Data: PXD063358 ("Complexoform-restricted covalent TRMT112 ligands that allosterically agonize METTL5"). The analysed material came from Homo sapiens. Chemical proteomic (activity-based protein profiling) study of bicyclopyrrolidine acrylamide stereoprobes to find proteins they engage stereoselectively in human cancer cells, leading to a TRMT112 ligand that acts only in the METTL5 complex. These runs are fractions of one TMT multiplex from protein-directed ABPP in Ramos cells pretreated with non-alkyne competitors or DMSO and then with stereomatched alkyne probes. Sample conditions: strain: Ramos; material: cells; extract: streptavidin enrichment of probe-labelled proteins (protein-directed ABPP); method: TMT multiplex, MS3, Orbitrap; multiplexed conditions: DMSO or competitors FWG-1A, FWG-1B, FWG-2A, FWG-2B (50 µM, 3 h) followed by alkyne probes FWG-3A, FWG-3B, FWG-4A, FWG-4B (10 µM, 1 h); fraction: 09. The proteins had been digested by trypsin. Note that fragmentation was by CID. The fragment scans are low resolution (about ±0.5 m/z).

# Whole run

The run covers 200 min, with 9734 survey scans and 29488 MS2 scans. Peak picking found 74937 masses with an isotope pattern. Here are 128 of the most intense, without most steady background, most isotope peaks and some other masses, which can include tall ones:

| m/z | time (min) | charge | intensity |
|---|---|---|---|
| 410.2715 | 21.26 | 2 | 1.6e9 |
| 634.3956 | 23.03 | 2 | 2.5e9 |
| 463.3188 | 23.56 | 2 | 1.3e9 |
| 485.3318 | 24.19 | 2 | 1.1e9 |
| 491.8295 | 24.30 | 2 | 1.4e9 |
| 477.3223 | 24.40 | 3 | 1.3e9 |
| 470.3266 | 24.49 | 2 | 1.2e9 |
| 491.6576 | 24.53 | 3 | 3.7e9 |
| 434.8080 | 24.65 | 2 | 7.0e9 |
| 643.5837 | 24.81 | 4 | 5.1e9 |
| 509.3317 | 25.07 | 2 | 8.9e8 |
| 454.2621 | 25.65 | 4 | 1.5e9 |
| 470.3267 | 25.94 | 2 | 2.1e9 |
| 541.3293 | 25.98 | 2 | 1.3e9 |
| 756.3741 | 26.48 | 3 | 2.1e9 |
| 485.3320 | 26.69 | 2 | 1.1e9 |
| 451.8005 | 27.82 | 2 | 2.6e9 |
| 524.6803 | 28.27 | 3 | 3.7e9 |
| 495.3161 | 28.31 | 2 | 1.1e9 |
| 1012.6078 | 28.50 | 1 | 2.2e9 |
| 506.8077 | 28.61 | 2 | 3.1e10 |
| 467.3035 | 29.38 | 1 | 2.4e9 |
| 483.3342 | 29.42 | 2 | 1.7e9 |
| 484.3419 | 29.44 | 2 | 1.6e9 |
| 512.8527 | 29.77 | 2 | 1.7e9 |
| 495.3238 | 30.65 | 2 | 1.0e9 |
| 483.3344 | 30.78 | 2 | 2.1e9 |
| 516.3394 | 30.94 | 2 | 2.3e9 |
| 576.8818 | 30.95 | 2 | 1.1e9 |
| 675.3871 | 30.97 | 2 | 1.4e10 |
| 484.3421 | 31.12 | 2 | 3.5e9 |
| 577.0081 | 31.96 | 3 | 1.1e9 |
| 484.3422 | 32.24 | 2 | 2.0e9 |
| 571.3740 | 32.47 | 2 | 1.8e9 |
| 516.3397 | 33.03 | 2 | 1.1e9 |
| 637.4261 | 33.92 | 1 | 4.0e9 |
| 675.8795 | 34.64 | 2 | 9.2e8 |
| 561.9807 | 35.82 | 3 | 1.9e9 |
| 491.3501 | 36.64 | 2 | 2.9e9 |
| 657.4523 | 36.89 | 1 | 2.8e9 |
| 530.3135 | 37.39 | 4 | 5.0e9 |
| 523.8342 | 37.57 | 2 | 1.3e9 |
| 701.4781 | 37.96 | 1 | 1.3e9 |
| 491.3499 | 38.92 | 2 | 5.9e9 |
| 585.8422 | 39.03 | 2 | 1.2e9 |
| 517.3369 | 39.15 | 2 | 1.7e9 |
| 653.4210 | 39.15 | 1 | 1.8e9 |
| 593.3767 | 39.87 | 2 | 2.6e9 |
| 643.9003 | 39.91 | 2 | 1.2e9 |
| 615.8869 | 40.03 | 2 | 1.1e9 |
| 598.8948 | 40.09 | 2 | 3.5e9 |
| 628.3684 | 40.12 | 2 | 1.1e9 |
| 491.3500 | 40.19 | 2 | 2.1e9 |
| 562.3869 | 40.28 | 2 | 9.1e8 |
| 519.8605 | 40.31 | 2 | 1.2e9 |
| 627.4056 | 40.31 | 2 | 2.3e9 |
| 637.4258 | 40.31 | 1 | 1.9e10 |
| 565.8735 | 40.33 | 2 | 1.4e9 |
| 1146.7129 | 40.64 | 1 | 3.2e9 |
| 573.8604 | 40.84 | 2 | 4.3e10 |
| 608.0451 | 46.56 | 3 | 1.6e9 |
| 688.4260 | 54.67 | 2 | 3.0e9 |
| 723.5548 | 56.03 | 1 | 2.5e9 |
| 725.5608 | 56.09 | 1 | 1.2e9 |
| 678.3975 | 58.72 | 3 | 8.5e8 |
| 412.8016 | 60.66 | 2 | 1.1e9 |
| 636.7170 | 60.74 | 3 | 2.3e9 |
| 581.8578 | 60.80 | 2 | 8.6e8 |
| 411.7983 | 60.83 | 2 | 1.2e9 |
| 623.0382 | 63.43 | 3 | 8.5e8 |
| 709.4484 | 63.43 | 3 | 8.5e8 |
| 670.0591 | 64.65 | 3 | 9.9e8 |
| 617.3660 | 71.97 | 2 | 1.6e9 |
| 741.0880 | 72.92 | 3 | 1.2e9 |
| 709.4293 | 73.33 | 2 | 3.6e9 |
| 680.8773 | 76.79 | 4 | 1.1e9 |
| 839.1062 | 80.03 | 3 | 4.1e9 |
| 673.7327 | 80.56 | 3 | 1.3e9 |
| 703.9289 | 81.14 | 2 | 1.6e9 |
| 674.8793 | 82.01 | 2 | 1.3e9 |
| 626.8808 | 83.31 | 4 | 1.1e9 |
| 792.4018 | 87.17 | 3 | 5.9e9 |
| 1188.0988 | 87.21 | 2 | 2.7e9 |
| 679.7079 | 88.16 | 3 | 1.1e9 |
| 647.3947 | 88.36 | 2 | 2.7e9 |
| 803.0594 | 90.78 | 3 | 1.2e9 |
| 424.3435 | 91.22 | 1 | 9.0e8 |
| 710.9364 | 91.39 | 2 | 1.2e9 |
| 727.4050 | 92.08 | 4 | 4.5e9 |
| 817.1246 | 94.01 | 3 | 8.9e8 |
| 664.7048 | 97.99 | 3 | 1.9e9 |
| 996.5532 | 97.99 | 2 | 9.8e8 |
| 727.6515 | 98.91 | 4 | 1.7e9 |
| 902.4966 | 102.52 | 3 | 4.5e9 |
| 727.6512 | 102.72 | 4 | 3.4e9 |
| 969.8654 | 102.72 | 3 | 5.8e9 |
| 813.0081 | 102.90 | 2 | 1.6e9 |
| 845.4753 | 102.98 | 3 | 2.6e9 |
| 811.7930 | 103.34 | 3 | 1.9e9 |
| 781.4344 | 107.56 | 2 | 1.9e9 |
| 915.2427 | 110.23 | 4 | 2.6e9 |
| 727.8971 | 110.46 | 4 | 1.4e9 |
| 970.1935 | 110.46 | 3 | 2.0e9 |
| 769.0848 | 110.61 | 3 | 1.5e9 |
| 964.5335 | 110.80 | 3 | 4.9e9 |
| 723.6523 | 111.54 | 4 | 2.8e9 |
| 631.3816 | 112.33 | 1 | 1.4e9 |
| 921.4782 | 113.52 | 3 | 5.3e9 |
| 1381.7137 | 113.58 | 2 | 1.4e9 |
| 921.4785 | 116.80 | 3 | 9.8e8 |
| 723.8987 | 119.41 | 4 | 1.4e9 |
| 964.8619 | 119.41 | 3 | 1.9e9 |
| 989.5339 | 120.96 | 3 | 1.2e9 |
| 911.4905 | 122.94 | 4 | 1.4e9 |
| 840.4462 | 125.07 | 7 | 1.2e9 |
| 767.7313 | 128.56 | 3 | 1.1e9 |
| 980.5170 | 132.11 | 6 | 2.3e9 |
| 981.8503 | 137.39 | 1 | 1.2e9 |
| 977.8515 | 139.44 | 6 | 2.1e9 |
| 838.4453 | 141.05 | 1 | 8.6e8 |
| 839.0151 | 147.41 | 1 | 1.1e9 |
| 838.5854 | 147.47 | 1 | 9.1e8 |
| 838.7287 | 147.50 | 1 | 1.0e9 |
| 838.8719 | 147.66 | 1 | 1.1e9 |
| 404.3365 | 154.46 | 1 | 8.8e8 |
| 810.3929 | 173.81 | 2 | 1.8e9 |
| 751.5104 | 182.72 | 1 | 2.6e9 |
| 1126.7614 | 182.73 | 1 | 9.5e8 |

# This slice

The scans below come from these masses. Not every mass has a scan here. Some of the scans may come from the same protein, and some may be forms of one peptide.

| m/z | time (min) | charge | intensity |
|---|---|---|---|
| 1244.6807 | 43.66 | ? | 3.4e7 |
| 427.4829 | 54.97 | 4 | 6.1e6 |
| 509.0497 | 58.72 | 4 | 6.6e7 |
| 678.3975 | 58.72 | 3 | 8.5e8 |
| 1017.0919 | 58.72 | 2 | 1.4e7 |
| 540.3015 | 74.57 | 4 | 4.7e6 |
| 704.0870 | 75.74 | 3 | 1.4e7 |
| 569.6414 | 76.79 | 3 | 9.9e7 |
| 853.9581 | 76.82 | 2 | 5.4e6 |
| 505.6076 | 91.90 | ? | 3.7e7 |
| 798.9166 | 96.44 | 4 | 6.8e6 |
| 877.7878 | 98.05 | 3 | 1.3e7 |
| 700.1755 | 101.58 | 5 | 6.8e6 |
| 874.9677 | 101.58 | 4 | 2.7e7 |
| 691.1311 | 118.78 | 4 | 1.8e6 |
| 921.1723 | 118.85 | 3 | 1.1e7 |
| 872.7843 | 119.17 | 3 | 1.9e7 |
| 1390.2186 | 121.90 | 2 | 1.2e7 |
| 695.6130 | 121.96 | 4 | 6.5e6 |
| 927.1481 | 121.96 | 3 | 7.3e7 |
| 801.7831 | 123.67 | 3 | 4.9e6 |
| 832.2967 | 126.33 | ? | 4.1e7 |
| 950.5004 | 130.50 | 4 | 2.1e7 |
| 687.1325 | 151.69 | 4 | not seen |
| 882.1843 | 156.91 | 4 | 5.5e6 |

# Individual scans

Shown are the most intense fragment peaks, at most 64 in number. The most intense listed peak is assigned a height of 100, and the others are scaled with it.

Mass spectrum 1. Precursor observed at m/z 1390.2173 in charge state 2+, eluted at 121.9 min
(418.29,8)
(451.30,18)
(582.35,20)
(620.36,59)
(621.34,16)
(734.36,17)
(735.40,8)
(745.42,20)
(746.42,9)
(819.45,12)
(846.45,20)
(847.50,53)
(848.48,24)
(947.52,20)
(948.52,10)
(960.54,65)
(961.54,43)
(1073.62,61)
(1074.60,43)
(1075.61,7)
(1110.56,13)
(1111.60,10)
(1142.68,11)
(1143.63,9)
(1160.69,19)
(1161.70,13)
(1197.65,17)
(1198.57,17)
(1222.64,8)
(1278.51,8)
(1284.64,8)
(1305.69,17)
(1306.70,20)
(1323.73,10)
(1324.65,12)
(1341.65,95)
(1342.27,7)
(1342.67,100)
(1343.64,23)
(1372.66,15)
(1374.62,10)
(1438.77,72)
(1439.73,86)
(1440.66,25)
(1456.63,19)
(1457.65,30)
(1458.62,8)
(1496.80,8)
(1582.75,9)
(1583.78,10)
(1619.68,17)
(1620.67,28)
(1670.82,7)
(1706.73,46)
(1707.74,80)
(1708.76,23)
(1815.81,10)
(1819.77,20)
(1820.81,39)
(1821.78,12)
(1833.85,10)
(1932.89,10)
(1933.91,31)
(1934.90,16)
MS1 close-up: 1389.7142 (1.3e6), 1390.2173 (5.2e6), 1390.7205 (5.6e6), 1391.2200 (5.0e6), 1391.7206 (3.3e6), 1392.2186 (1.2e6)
Likeliest peptide: (+304.21)-LSDGGLLLSYDGSSYTTYMK(+304.21)
Estimated confidence: 99%
Competing matches: none close
From: Acetyl-CoA carboxylase 1 (ACACA, Q13085)
Matched peaks: b1 (418.29), y1 (451.30), y2 (582.35), b3 (620.36), b3 13C (621.34), b5 (734.36), b5 13C (735.40), y3 (745.42), y3 13C (746.42), a6 (819.45), y4 (846.45), b6 (847.50), b6 13C (848.48), y5 (947.52), y5 13C (948.52), b7 (960.54), b7 13C (961.54), b8 (1073.62), b8 13C (1074.60), y6 (1110.56), y6 13C (1111.60), b9-H2O (1142.68), b9-H2O 13C (1143.63), b9 (1160.69), b9 13C (1161.70), y7 (1197.65), y8 (1284.64), b10-H2O (1305.69), b10 (1323.73), y9-NH3 (1324.65), y9 (1341.65), b11 (1438.77), y10 (1456.63), b13 (1582.75), b13 13C (1583.78), y11 (1619.68), y12 (1706.73), y13 (1819.77), y14 (1932.89), b16 (1933.91), b16 13C (1934.90)

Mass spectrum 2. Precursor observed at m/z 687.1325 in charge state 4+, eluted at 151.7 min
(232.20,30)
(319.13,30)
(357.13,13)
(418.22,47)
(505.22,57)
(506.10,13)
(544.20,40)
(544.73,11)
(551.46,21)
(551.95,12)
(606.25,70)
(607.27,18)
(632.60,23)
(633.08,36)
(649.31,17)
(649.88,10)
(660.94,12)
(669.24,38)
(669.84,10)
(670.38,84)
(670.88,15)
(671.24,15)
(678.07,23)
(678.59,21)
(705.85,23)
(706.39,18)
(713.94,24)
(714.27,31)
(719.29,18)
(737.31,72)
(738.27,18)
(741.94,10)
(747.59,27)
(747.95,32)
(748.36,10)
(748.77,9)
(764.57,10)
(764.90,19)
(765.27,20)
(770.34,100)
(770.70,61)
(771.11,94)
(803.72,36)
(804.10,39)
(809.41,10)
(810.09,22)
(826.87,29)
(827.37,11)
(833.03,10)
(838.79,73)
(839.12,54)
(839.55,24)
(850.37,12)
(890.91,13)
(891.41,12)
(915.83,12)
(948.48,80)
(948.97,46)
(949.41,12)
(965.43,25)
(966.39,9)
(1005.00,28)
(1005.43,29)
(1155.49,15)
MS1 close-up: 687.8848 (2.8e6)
Likeliest peptide: (+304.21)-TLRDPSLPLLELQDIMTSVSGR
Estimated confidence: 99%
Competing matches: none close
From: Acetyl-CoA carboxylase 1 (ACACA, Q13085)
Matched peaks: y2 (232.20), y3 (319.13), y4 (418.22), y5 (505.22), y5 13C (506.10), b7^2 (544.20), y6 (606.25), y6 13C (607.27), b9^2 (649.31), b10^2 (705.85), y7-H2O (719.29), y7 (737.31), y7 13C (738.27), b11^2 (770.34), b12^2 (826.87), y8 (850.37), b13^2 (890.91), b14^2 (948.48), y9 (965.43), y9 13C (966.39), b15^2 (1005.00)

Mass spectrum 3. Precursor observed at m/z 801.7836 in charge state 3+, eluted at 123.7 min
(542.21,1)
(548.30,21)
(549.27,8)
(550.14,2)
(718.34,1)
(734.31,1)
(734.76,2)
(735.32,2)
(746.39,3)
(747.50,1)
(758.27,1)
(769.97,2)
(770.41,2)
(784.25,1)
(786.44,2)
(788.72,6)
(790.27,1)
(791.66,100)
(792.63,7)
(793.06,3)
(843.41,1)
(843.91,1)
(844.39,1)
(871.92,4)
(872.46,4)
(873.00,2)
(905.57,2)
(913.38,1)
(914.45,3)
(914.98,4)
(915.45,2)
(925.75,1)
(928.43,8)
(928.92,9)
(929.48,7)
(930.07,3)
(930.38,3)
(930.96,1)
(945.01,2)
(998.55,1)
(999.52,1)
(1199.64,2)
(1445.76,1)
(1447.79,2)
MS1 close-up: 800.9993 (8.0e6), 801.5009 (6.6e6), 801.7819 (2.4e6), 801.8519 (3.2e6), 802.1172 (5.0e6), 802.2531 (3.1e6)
Likeliest peptide: (+304.21)-DVNLPAAQLQIAM(+15.99)GIPLYR
Estimated confidence: 85%
Competing matches: none close
From: Acetyl-CoA carboxylase 1 (ACACA, Q13085)
Matched peaks: y4 (548.30), y4 13C (549.27), b4 (746.39), b4 13C (747.50), b12^2 (769.97), b14^2 (871.92), b6 (914.45), b15^2 (928.92)

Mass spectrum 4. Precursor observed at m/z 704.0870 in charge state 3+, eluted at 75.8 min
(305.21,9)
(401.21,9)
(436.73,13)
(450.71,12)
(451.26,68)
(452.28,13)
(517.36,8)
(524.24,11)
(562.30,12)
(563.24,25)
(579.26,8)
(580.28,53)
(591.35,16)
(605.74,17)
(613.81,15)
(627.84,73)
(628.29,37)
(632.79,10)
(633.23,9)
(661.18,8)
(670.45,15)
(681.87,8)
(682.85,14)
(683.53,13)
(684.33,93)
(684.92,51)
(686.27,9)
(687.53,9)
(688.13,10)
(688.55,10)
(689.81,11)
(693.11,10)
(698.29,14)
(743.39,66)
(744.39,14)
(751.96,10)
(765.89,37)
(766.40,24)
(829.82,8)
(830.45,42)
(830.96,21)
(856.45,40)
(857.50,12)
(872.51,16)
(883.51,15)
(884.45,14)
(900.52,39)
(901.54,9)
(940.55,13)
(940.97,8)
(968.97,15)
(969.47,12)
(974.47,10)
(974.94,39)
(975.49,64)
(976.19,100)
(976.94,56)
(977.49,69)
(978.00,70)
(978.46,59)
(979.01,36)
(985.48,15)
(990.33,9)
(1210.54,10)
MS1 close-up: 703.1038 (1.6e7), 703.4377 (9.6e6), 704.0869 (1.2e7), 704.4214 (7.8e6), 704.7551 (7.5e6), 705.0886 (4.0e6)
Likeliest peptide: (+304.21)-RILNVPQELYEK(+304.21)
Estimated confidence: 99%
Competing matches: none close
From: Acetyl-CoA carboxylase 1 (ACACA, Q13085)
Matched peaks: b4^2 (401.21), b5^2 (450.71), y1 (451.26), y1 13C (452.28), y2-H2O (562.30), y2-NH3 or b7^2 (563.24), y2 (580.28), y7^2 (605.74), b8^2 (627.84), b3-NH3 (670.45), b9^2 (684.33), b3 (687.53), precursor-H2O^3 (698.29), y3 (743.39), y3 13C (744.39), b10^2 (765.89), b11^2 (830.45), y4 (856.45), y4 13C (857.50), a5 (872.51), b5-NH3 (883.51), b5 (900.52), b5 13C (901.54), y5 (985.48), y7 (1210.54)

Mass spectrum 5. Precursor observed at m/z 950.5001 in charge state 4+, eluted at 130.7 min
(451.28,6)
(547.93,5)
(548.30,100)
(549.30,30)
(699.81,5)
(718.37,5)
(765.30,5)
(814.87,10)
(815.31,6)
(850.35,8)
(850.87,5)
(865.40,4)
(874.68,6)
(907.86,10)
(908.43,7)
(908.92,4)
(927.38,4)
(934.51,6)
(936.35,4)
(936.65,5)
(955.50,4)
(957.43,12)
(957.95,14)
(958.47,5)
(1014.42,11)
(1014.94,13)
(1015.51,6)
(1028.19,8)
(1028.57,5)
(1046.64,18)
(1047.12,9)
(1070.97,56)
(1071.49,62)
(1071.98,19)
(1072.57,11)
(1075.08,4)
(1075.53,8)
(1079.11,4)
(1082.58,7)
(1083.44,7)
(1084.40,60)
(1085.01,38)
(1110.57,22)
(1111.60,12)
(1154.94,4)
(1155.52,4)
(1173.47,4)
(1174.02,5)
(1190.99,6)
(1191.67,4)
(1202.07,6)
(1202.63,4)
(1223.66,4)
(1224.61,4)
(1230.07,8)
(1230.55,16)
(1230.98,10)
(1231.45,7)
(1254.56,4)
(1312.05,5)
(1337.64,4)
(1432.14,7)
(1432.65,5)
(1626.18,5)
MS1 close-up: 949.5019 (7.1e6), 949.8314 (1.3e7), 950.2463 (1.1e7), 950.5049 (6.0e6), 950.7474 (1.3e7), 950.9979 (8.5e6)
Likeliest peptide: (+304.21)-LQVEHPC(+57.02)TEMVADVNLPAAQLQIAM(+15.99)GIPLYR isolated at M+1
Estimated confidence: 85%
Competing matches: (+304.21)-LQVEHPC(+57.02)TEMVADVN(+0.98)LPAAQLQIAM(+15.99)GIPLYR (prob. 10%)
Deamidation and a 13C precursor both add about 1 Da.
From: Acetyl-CoA carboxylase 1 (ACACA, Q13085)
Matched peaks (best match): y3 (451.28), y4 (548.30), y4 13C (549.30), b9^2 (699.81), y6 (718.37), b11^2 (814.87), y7 (865.40), b13^2 (907.86), y8 (936.65), b14^2 (957.95), b15^2 (1014.94), b16^2 (1071.49), y29^3 (1085.01), b17-H2O^2 (1110.57), b20^2 (1254.56)

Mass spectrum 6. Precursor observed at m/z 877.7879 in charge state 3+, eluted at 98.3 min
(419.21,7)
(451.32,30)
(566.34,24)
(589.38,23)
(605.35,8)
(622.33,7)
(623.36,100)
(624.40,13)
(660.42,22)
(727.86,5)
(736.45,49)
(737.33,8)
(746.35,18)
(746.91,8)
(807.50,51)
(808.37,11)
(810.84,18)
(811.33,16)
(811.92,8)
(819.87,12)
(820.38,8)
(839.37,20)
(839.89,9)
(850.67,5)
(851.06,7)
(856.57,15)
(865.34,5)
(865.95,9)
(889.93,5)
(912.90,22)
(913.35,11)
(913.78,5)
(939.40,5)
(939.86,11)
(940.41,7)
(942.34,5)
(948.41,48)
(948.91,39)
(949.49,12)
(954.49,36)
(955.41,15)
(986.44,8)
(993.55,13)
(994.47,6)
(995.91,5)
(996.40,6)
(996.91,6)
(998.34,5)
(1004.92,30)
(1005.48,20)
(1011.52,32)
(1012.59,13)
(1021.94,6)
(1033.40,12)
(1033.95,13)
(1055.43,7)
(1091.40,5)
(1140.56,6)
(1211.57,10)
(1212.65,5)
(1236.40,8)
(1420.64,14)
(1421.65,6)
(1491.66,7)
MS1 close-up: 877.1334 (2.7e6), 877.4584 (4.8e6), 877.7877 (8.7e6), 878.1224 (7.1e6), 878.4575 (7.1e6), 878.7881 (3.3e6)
Likeliest peptide: (+304.21)-NGIAFM(+15.99)GPPSQAM(+15.99)WALGDK(+304.21)
Estimated confidence: 99%
Competing matches: none close
From: Acetyl-CoA carboxylase 1 (ACACA, Q13085)
Matched peaks: b1 (419.21), y1 (451.32), y2 (566.34), b3 (589.38), y3-H2O (605.35), y3 (623.36), y3 13C (624.40), b4 (660.42), y4 (736.45), b12^2 (746.35), y5 or b5 (807.50), y12^2 or b13-H2O^2 (810.84), b13^2 (819.87), y13^2 (839.37), b14^2 or y14^2 (912.90), b15^2 (948.41), b6 (954.49), b6 13C (955.41), y15^2 (986.44), y6 (993.55), b16-H2O^2 (995.91), b16^2 (1004.92), b7 (1011.52), b7 13C (1012.59), y16^2 (1021.94), b17^2 (1033.95), y7 (1140.56), y8 (1211.57), y8 13C (1212.65), b11 (1420.64), b11 13C (1421.65), b12 (1491.66)

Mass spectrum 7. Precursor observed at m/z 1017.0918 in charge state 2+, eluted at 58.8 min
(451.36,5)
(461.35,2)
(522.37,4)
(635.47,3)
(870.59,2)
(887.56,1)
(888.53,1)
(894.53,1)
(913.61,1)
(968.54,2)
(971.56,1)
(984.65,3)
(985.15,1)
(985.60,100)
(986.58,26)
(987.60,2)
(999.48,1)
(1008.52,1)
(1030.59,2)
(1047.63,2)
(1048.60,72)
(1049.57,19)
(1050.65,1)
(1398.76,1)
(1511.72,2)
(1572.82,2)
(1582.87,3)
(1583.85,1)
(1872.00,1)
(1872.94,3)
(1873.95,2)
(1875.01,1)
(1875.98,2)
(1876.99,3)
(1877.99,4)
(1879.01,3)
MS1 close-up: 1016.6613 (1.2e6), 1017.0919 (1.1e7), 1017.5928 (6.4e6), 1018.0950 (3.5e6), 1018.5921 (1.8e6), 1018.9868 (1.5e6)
Likeliest peptide: (+304.21)-RPGAALDPGC(+57.02)VLAK(+304.21)
Estimated confidence: 99%
Competing matches: none close
From: Acetyl-CoA carboxylase 1 (ACACA, Q13085)
Matched peaks: y1 (451.36), b1 (461.35), y2 (522.37), y3 (635.47), b6 (870.59), y5 (894.53), b7-NH3 (968.54), b7 (985.60), b7 13C (986.58), y7 (1048.60), y7 13C (1049.57), b11 (1398.76), y13 (1572.82), b13 (1582.87), b13 13C (1583.85)

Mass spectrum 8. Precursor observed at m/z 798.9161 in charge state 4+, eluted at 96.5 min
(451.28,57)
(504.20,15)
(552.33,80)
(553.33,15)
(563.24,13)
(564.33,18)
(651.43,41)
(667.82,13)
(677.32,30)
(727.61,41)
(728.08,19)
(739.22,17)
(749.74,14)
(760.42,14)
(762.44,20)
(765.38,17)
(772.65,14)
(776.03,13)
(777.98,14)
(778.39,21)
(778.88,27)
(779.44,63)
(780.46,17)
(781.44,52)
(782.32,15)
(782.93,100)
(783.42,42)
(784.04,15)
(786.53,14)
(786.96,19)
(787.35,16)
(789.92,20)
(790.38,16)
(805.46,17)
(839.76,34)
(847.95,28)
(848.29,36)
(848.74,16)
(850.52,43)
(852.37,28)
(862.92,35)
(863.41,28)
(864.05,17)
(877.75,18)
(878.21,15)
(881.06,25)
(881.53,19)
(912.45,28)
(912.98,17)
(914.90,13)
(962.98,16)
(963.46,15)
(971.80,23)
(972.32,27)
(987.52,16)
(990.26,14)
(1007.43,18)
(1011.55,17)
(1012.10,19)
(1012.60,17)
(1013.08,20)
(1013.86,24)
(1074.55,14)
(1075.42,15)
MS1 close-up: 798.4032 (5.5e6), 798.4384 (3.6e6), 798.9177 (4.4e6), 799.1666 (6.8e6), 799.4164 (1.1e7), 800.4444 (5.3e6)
Likeliest peptide: EENK(+304.21)SDM(+15.99)NTVLNYIFSHAQVTK(+304.21)
Estimated confidence: 99%
Competing matches: none close
From: Acetyl-CoA carboxylase 1 (ACACA, Q13085)
Matched peaks: y1 (451.28), b6^2 (504.20), y2 (552.33), y2 13C (553.33), y3 (651.43), y4-NH3 (762.44), y4 (779.44), y4 13C (780.46), b4-H2O (787.35), b4 (805.46), b12^2 or b19^3 (848.29), y5 (850.52), y12^2 (862.92), y13^2 (912.45), y14^2 (962.98), y6 (987.52), b6 (1007.43), y7 (1074.55)

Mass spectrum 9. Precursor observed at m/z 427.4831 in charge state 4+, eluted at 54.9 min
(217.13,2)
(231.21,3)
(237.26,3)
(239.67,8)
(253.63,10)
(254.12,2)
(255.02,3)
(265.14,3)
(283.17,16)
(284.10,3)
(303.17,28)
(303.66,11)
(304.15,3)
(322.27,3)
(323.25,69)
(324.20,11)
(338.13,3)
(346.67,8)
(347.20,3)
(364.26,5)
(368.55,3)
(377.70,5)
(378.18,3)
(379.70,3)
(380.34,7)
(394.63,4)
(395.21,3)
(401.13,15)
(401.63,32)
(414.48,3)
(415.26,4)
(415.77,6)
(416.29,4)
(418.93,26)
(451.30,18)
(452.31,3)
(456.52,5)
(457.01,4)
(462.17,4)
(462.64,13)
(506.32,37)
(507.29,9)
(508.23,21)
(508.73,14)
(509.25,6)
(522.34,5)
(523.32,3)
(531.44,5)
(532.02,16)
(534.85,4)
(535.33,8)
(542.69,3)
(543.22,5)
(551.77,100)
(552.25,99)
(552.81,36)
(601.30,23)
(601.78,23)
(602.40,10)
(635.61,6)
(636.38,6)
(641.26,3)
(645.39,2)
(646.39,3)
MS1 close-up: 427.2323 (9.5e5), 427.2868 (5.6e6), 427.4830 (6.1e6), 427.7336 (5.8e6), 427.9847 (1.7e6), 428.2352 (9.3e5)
Likeliest peptide: (+304.21)-NSVSNFLHSLER
Estimated confidence: 99%
Competing matches: none close
From: Acetyl-CoA carboxylase 1 (ACACA, Q13085)
Matched peaks: y10^3 (401.13), b1 (418.93), y7^2 (451.30), y8^2 (508.23), y9^2 (551.77), y10^2 (601.30)

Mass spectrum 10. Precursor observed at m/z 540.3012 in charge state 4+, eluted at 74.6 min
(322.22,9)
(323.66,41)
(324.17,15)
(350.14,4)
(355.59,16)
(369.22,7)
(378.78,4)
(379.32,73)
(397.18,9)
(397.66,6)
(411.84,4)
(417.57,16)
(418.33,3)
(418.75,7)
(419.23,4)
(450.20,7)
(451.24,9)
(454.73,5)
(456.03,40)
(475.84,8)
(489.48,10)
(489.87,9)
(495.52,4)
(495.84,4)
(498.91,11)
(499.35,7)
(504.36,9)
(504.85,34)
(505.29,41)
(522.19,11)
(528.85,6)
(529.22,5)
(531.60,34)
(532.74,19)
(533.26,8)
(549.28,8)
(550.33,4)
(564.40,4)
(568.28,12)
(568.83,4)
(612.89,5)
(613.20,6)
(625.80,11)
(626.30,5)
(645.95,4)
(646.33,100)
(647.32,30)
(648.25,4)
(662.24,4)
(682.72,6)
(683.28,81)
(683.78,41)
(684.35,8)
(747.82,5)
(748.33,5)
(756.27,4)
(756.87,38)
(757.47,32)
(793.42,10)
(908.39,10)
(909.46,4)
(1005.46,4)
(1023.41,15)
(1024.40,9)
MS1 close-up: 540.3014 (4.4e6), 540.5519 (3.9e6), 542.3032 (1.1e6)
Likeliest peptide: (+304.21)-K(+304.21)VNNADDFPNLFR
Estimated confidence: 99%
Competing matches: none close
From: Acetyl-CoA carboxylase 1 (ACACA, Q13085)
Matched peaks: y2 (322.22), y5^2 (323.66), y6^2 (397.18), y7^2 (454.73), b4^2 (533.26), y4 (549.28), b5^2 (568.28), b6^2 (625.80), y5 (646.33), y5 13C (647.32), b7^2 (683.28), b8^2 (756.87), y6 (793.42), y7 (908.39), y7 13C (909.46), y8 (1023.41), y8 13C (1024.40)

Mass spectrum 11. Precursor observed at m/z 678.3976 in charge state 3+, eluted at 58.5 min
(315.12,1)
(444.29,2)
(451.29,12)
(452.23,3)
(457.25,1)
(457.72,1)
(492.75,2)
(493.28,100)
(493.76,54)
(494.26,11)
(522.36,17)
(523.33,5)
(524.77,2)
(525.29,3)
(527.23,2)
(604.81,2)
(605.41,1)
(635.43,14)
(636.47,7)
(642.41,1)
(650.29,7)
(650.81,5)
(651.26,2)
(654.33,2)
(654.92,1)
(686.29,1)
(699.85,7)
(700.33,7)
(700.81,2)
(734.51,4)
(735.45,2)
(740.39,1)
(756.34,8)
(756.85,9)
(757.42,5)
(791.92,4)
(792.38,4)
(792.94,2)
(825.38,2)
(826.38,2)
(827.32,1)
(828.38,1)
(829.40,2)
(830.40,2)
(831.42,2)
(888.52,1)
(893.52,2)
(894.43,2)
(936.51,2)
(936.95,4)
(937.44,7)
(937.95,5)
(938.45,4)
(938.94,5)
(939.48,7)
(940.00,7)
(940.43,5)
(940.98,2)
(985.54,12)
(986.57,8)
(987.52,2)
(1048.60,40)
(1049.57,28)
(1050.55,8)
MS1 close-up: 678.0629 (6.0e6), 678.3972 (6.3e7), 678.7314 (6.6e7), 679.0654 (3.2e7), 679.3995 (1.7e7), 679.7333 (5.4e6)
Same neutral mass as scan 7, in a different charge state and at about the same time. Recurring here: that scan's b7, y1, y2, y3 and y7.
Likeliest peptide: (+304.21)-RPGAALDPGC(+57.02)VLAK(+304.21)
Estimated confidence: 99%
Competing matches: none close
From: Acetyl-CoA carboxylase 1 (ACACA, Q13085)
Matched peaks: y1 (451.29), y1 13C (452.23), b7^2 (493.28), y2 (522.36), y2 13C (523.33), y3 (635.43), y3 13C (636.47), b10^2 (650.29), b11^2 (699.85), y4 (734.51), y4 13C (735.45), b12^2 (756.85), b13^2 (791.92), b7 (985.54), b7 13C (986.57), y7 (1048.60), y7 13C (1049.57)

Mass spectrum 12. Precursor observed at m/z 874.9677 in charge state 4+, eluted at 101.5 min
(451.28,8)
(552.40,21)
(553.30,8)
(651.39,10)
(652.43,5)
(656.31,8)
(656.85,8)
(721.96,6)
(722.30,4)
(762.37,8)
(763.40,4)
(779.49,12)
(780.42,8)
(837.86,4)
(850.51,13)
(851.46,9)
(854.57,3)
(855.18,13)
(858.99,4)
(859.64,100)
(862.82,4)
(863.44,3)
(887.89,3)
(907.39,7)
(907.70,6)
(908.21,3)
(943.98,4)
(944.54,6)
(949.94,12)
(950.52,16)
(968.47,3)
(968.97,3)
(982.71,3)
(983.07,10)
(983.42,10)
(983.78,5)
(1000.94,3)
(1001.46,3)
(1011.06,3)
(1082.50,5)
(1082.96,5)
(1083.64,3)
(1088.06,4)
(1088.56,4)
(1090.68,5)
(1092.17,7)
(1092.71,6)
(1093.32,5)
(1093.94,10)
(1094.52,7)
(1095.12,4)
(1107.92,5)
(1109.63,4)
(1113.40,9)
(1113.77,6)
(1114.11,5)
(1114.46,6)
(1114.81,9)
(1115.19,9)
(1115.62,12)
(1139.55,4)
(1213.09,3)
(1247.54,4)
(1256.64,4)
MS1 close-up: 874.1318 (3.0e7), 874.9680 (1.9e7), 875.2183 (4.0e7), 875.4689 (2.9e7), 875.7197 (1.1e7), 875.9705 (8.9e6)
Compared with scan 8, this peptide measures about 304.21 Da heavier. Recurring here: scan 8's y1, y2, y3, y4 and y5. Moved by the same mass: that scan's b4 to 1109.63.
Likeliest peptide: (+304.21)-EENK(+304.21)SDM(+15.99)NTVLNYIFSHAQVTK(+304.21)
Estimated confidence: 98%
Competing matches: none close
From: Acetyl-CoA carboxylase 1 (ACACA, Q13085)
Matched peaks: y1 (451.28), y2 (552.40), y2 13C (553.30), y3 (651.39), y3 13C (652.43), y4 (779.49), y4 13C (780.42), y5 (850.51), y5 13C (851.46), y16^2 (1093.94), b4 (1109.63)

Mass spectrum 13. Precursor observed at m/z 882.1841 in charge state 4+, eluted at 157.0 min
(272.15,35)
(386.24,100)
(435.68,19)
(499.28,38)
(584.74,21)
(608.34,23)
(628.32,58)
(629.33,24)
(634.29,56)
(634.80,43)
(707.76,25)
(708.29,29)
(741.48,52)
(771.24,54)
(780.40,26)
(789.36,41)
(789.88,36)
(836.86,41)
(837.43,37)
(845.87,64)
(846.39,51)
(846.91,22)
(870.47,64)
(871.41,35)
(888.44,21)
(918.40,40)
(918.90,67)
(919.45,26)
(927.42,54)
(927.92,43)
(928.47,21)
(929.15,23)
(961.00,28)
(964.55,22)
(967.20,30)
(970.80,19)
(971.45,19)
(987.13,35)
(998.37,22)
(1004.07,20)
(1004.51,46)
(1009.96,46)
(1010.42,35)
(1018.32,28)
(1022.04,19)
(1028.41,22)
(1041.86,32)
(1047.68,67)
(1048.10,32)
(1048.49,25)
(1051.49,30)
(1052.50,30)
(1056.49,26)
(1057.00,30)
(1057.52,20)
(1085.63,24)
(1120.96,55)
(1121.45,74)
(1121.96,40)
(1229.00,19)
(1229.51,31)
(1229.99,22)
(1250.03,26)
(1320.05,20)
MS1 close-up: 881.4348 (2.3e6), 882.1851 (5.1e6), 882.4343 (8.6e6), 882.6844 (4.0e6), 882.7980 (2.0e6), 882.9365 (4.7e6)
Likeliest peptide: (+304.21)-M(+15.99)VGYVSAGTVEYLYSQDGSFYFLELNPR
Estimated confidence: 99%
Competing matches: none close
From: Acetyl-CoA carboxylase 1 (ACACA, Q13085)
Matched peaks: y2 (272.15), y3 (386.24), b5^2 or y7-H2O^2 (435.68), y4 (499.28), b3 (608.34), y5 (628.32), y5 13C (629.33), y6 (741.48), b4 (771.24), y14^2 (836.86), b5 (870.47), b5 13C (871.41), y7 (888.44), y15^2 (918.90), b14^2 (927.42), b15^2 (971.45), b7 (1028.41), y8 (1051.49), y17^2 (1057.00), b8 (1085.63), y18^2 or b18^2 (1120.96), b20-H2O^2 (1229.00), y21^2 (1250.03)

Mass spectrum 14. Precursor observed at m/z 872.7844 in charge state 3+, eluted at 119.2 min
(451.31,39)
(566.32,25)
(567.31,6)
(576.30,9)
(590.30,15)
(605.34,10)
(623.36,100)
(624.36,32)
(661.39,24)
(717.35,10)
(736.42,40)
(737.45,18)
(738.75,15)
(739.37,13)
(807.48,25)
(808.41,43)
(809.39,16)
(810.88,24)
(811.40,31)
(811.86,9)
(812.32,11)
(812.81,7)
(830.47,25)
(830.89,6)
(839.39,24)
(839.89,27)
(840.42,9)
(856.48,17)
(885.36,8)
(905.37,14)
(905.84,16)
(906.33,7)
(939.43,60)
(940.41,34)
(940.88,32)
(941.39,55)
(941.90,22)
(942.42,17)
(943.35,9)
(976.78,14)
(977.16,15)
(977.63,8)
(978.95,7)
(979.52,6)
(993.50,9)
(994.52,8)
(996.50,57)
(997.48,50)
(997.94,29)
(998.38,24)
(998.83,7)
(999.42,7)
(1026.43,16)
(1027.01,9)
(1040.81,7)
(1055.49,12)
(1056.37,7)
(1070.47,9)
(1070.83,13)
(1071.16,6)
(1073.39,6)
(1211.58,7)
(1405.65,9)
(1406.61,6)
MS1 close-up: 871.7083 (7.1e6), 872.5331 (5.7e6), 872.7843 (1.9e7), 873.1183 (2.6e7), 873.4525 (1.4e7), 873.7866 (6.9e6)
Compared with scan 6, this peptide measures about 15.01 Da lighter. Shared peaks include scan 6's y1, y2, y3, y4, y6 and y8. Shifted by that mass, divided by the ion's charge: scan 6's b6 to 939.43, b7 to 996.50, b11 to 1405.65, b12^2 to 738.75, b15^2 to 941.39.
Likeliest peptide: (+304.21)-N(+0.98)GIAFMGPPSQAM(+15.99)WALGDK(+304.21)
Estimated confidence: 95%
Competing matches: none close
From: Acetyl-CoA carboxylase 1 (ACACA, Q13085)
Matched peaks: y1 (451.31), y2 (566.32), y2 13C (567.31), b3 (590.30), y3-H2O (605.34), y3 (623.36), y3 13C (624.36), b4 (661.39), y4 (736.42), y4 13C (737.45), b12^2 (738.75), y5 (807.48), b5 (808.41), b5 13C (809.39), y12^2 (811.40), y13-H2O^2 (830.47), y13^2 (839.89), b14^2 or y14^2 (905.37), b6 (939.43), b6 13C (940.41), b15^2 (941.39), y15^2 (978.95), b7-NH3 (979.52), y6 (993.50), b7 (996.50), b16^2 (997.94), y17^2 (1070.83), y8 (1211.58), b11 (1405.65), b11 13C (1406.61)

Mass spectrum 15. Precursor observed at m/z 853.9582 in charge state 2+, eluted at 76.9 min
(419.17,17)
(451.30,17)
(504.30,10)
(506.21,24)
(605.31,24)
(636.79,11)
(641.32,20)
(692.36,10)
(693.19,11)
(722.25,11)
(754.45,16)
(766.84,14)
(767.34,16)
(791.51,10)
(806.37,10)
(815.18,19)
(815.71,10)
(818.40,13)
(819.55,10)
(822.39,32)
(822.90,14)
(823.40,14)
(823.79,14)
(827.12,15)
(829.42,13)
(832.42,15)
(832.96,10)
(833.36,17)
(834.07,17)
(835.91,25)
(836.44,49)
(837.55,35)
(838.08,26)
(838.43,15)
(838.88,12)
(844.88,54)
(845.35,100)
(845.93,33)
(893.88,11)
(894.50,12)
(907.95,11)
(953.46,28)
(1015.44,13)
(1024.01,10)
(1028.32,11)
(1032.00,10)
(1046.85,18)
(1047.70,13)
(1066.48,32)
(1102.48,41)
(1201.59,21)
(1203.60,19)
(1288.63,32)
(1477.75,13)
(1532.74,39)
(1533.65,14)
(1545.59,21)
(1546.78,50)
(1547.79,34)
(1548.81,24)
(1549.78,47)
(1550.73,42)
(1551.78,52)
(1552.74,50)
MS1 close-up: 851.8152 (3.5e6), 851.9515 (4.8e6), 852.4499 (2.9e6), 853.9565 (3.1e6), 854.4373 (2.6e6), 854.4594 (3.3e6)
Likeliest peptide: (+304.21)-NSVSNFLHSLER
Estimated confidence: 99%
Competing matches: none close
From: Acetyl-CoA carboxylase 1 (ACACA, Q13085)
Matched peaks: b1 (419.17), y7^2 (451.30), y4 (504.30), b2 (506.21), b3 (605.31), y5 (641.32), b4 (692.36), y6 (754.45), b11^2 (766.84), b5 (806.37), precursor-H2O^2 (844.88), b6 (953.46), y8 (1015.44), b7 (1066.48), y9 (1102.48), y10 (1201.59), b8 (1203.60), y11 (1288.63), b11 (1532.74), b11 13C (1533.65)

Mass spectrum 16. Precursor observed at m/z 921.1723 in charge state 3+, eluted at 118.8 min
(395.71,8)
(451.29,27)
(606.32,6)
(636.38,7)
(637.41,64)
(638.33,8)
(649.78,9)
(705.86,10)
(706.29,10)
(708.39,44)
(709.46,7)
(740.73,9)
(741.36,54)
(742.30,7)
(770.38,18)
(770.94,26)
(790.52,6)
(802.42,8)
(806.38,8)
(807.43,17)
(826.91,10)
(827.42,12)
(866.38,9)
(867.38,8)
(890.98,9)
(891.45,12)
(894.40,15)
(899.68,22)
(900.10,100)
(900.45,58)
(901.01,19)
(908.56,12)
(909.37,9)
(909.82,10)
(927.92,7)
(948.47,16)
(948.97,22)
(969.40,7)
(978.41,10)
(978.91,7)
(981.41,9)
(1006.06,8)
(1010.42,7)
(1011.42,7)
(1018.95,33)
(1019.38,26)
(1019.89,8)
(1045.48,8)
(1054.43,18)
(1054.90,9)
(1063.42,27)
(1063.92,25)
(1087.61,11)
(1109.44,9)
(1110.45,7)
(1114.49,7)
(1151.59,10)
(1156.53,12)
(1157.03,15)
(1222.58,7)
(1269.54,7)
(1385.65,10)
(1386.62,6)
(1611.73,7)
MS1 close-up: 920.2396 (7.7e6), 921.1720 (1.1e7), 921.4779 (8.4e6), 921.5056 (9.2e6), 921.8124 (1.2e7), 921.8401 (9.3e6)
Compared with scan 2, this peptide measures about 15.99 Da heavier. The peaks in common include that scan's b9^2, b10^2, b14^2 and y6. Shifted by that mass: that scan's y8 to 866.38, y9 to 981.41.
Likeliest peptide: (+304.21)-TLRDPSLPLLELQDIM(+15.99)TSVSGR
Estimated confidence: 90%
Competing matches: none close
From: Acetyl-CoA carboxylase 1 (ACACA, Q13085)
Matched peaks: b4^2 (395.71), y6 (606.32), b9^2 (649.78), b10^2 (706.29), b11^2 (770.94), b4 (790.52), b12^2 (827.42), y8 (866.38), b13^2 (891.45), y16^2 (894.40), b14^2 (948.97), y9 (981.41), b7 (1087.61), y10 (1109.44), y10 13C (1110.45), y11 (1222.58)

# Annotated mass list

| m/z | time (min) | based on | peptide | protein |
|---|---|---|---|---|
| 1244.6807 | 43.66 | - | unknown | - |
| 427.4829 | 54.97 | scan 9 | (+304.21)-NSVSNFLHSLER | ACACA |
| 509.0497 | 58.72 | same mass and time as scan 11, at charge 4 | (+304.21)-RPGAALDPGC(+57.02)VLAK(+304.21) | ACACA |
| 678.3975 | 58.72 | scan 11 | (+304.21)-RPGAALDPGC(+57.02)VLAK(+304.21) | ACACA |
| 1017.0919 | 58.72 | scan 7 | (+304.21)-RPGAALDPGC(+57.02)VLAK(+304.21) | ACACA |
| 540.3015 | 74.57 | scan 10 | (+304.21)-K(+304.21)VNNADDFPNLFR | ACACA |
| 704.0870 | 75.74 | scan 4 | (+304.21)-RILNVPQELYEK(+304.21) | ACACA |
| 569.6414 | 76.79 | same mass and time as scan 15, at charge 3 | (+304.21)-NSVSNFLHSLER | ACACA |
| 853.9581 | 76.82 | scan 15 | (+304.21)-NSVSNFLHSLER | ACACA |
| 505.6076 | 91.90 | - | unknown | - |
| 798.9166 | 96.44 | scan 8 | EENK(+304.21)SDM(+15.99)NTVLNYIFSHAQVTK(+304.21) | ACACA |
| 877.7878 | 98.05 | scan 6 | (+304.21)-NGIAFM(+15.99)GPPSQAM(+15.99)WALGDK(+304.21) | ACACA |
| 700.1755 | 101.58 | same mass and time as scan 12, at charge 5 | (+304.21)-EENK(+304.21)SDM(+15.99)NTVLNYIFSHAQVTK(+304.21) | ACACA |
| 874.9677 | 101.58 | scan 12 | (+304.21)-EENK(+304.21)SDM(+15.99)NTVLNYIFSHAQVTK(+304.21) | ACACA |
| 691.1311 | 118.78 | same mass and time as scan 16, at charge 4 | (+304.21)-TLRDPSLPLLELQDIM(+15.99)TSVSGR | ACACA |
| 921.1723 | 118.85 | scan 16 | (+304.21)-TLRDPSLPLLELQDIM(+15.99)TSVSGR | ACACA |
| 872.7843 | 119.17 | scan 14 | (+304.21)-N(+0.98)GIAFMGPPSQAM(+15.99)WALGDK(+304.21) | ACACA |
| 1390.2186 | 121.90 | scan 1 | (+304.21)-LSDGGLLLSYDGSSYTTYMK(+304.21) | ACACA |
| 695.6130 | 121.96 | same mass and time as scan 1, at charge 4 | (+304.21)-LSDGGLLLSYDGSSYTTYMK(+304.21) | ACACA |
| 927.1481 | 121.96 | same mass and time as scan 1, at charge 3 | (+304.21)-LSDGGLLLSYDGSSYTTYMK(+304.21) | ACACA |
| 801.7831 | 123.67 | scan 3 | (+304.21)-DVNLPAAQLQIAM(+15.99)GIPLYR | ACACA |
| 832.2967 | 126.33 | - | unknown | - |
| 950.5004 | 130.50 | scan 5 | (+304.21)-LQVEHPC(+57.02)TEMVADVNLPAAQLQIAM(+15.99)GIPLYR isolated at M+1 | ACACA |
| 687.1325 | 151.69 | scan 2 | (+304.21)-TLRDPSLPLLELQDIMTSVSGR | ACACA |
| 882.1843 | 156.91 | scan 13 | (+304.21)-M(+15.99)VGYVSAGTVEYLYSQDGSFYFLELNPR | ACACA |

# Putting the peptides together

- Scans 1, 2, 3, 4, 5, 6, 7, 8, 9, 10, 11, 12, 13, 14, 15 and 16: 11 peptides of Acetyl-CoA carboxylase 1 (ACACA, Q13085). These scans cover residues 225-243, 277-288, 323-335, 414-472, 646-657, 709-728, 804-817, 888-909 and 1015-1036 of its 2346 residues.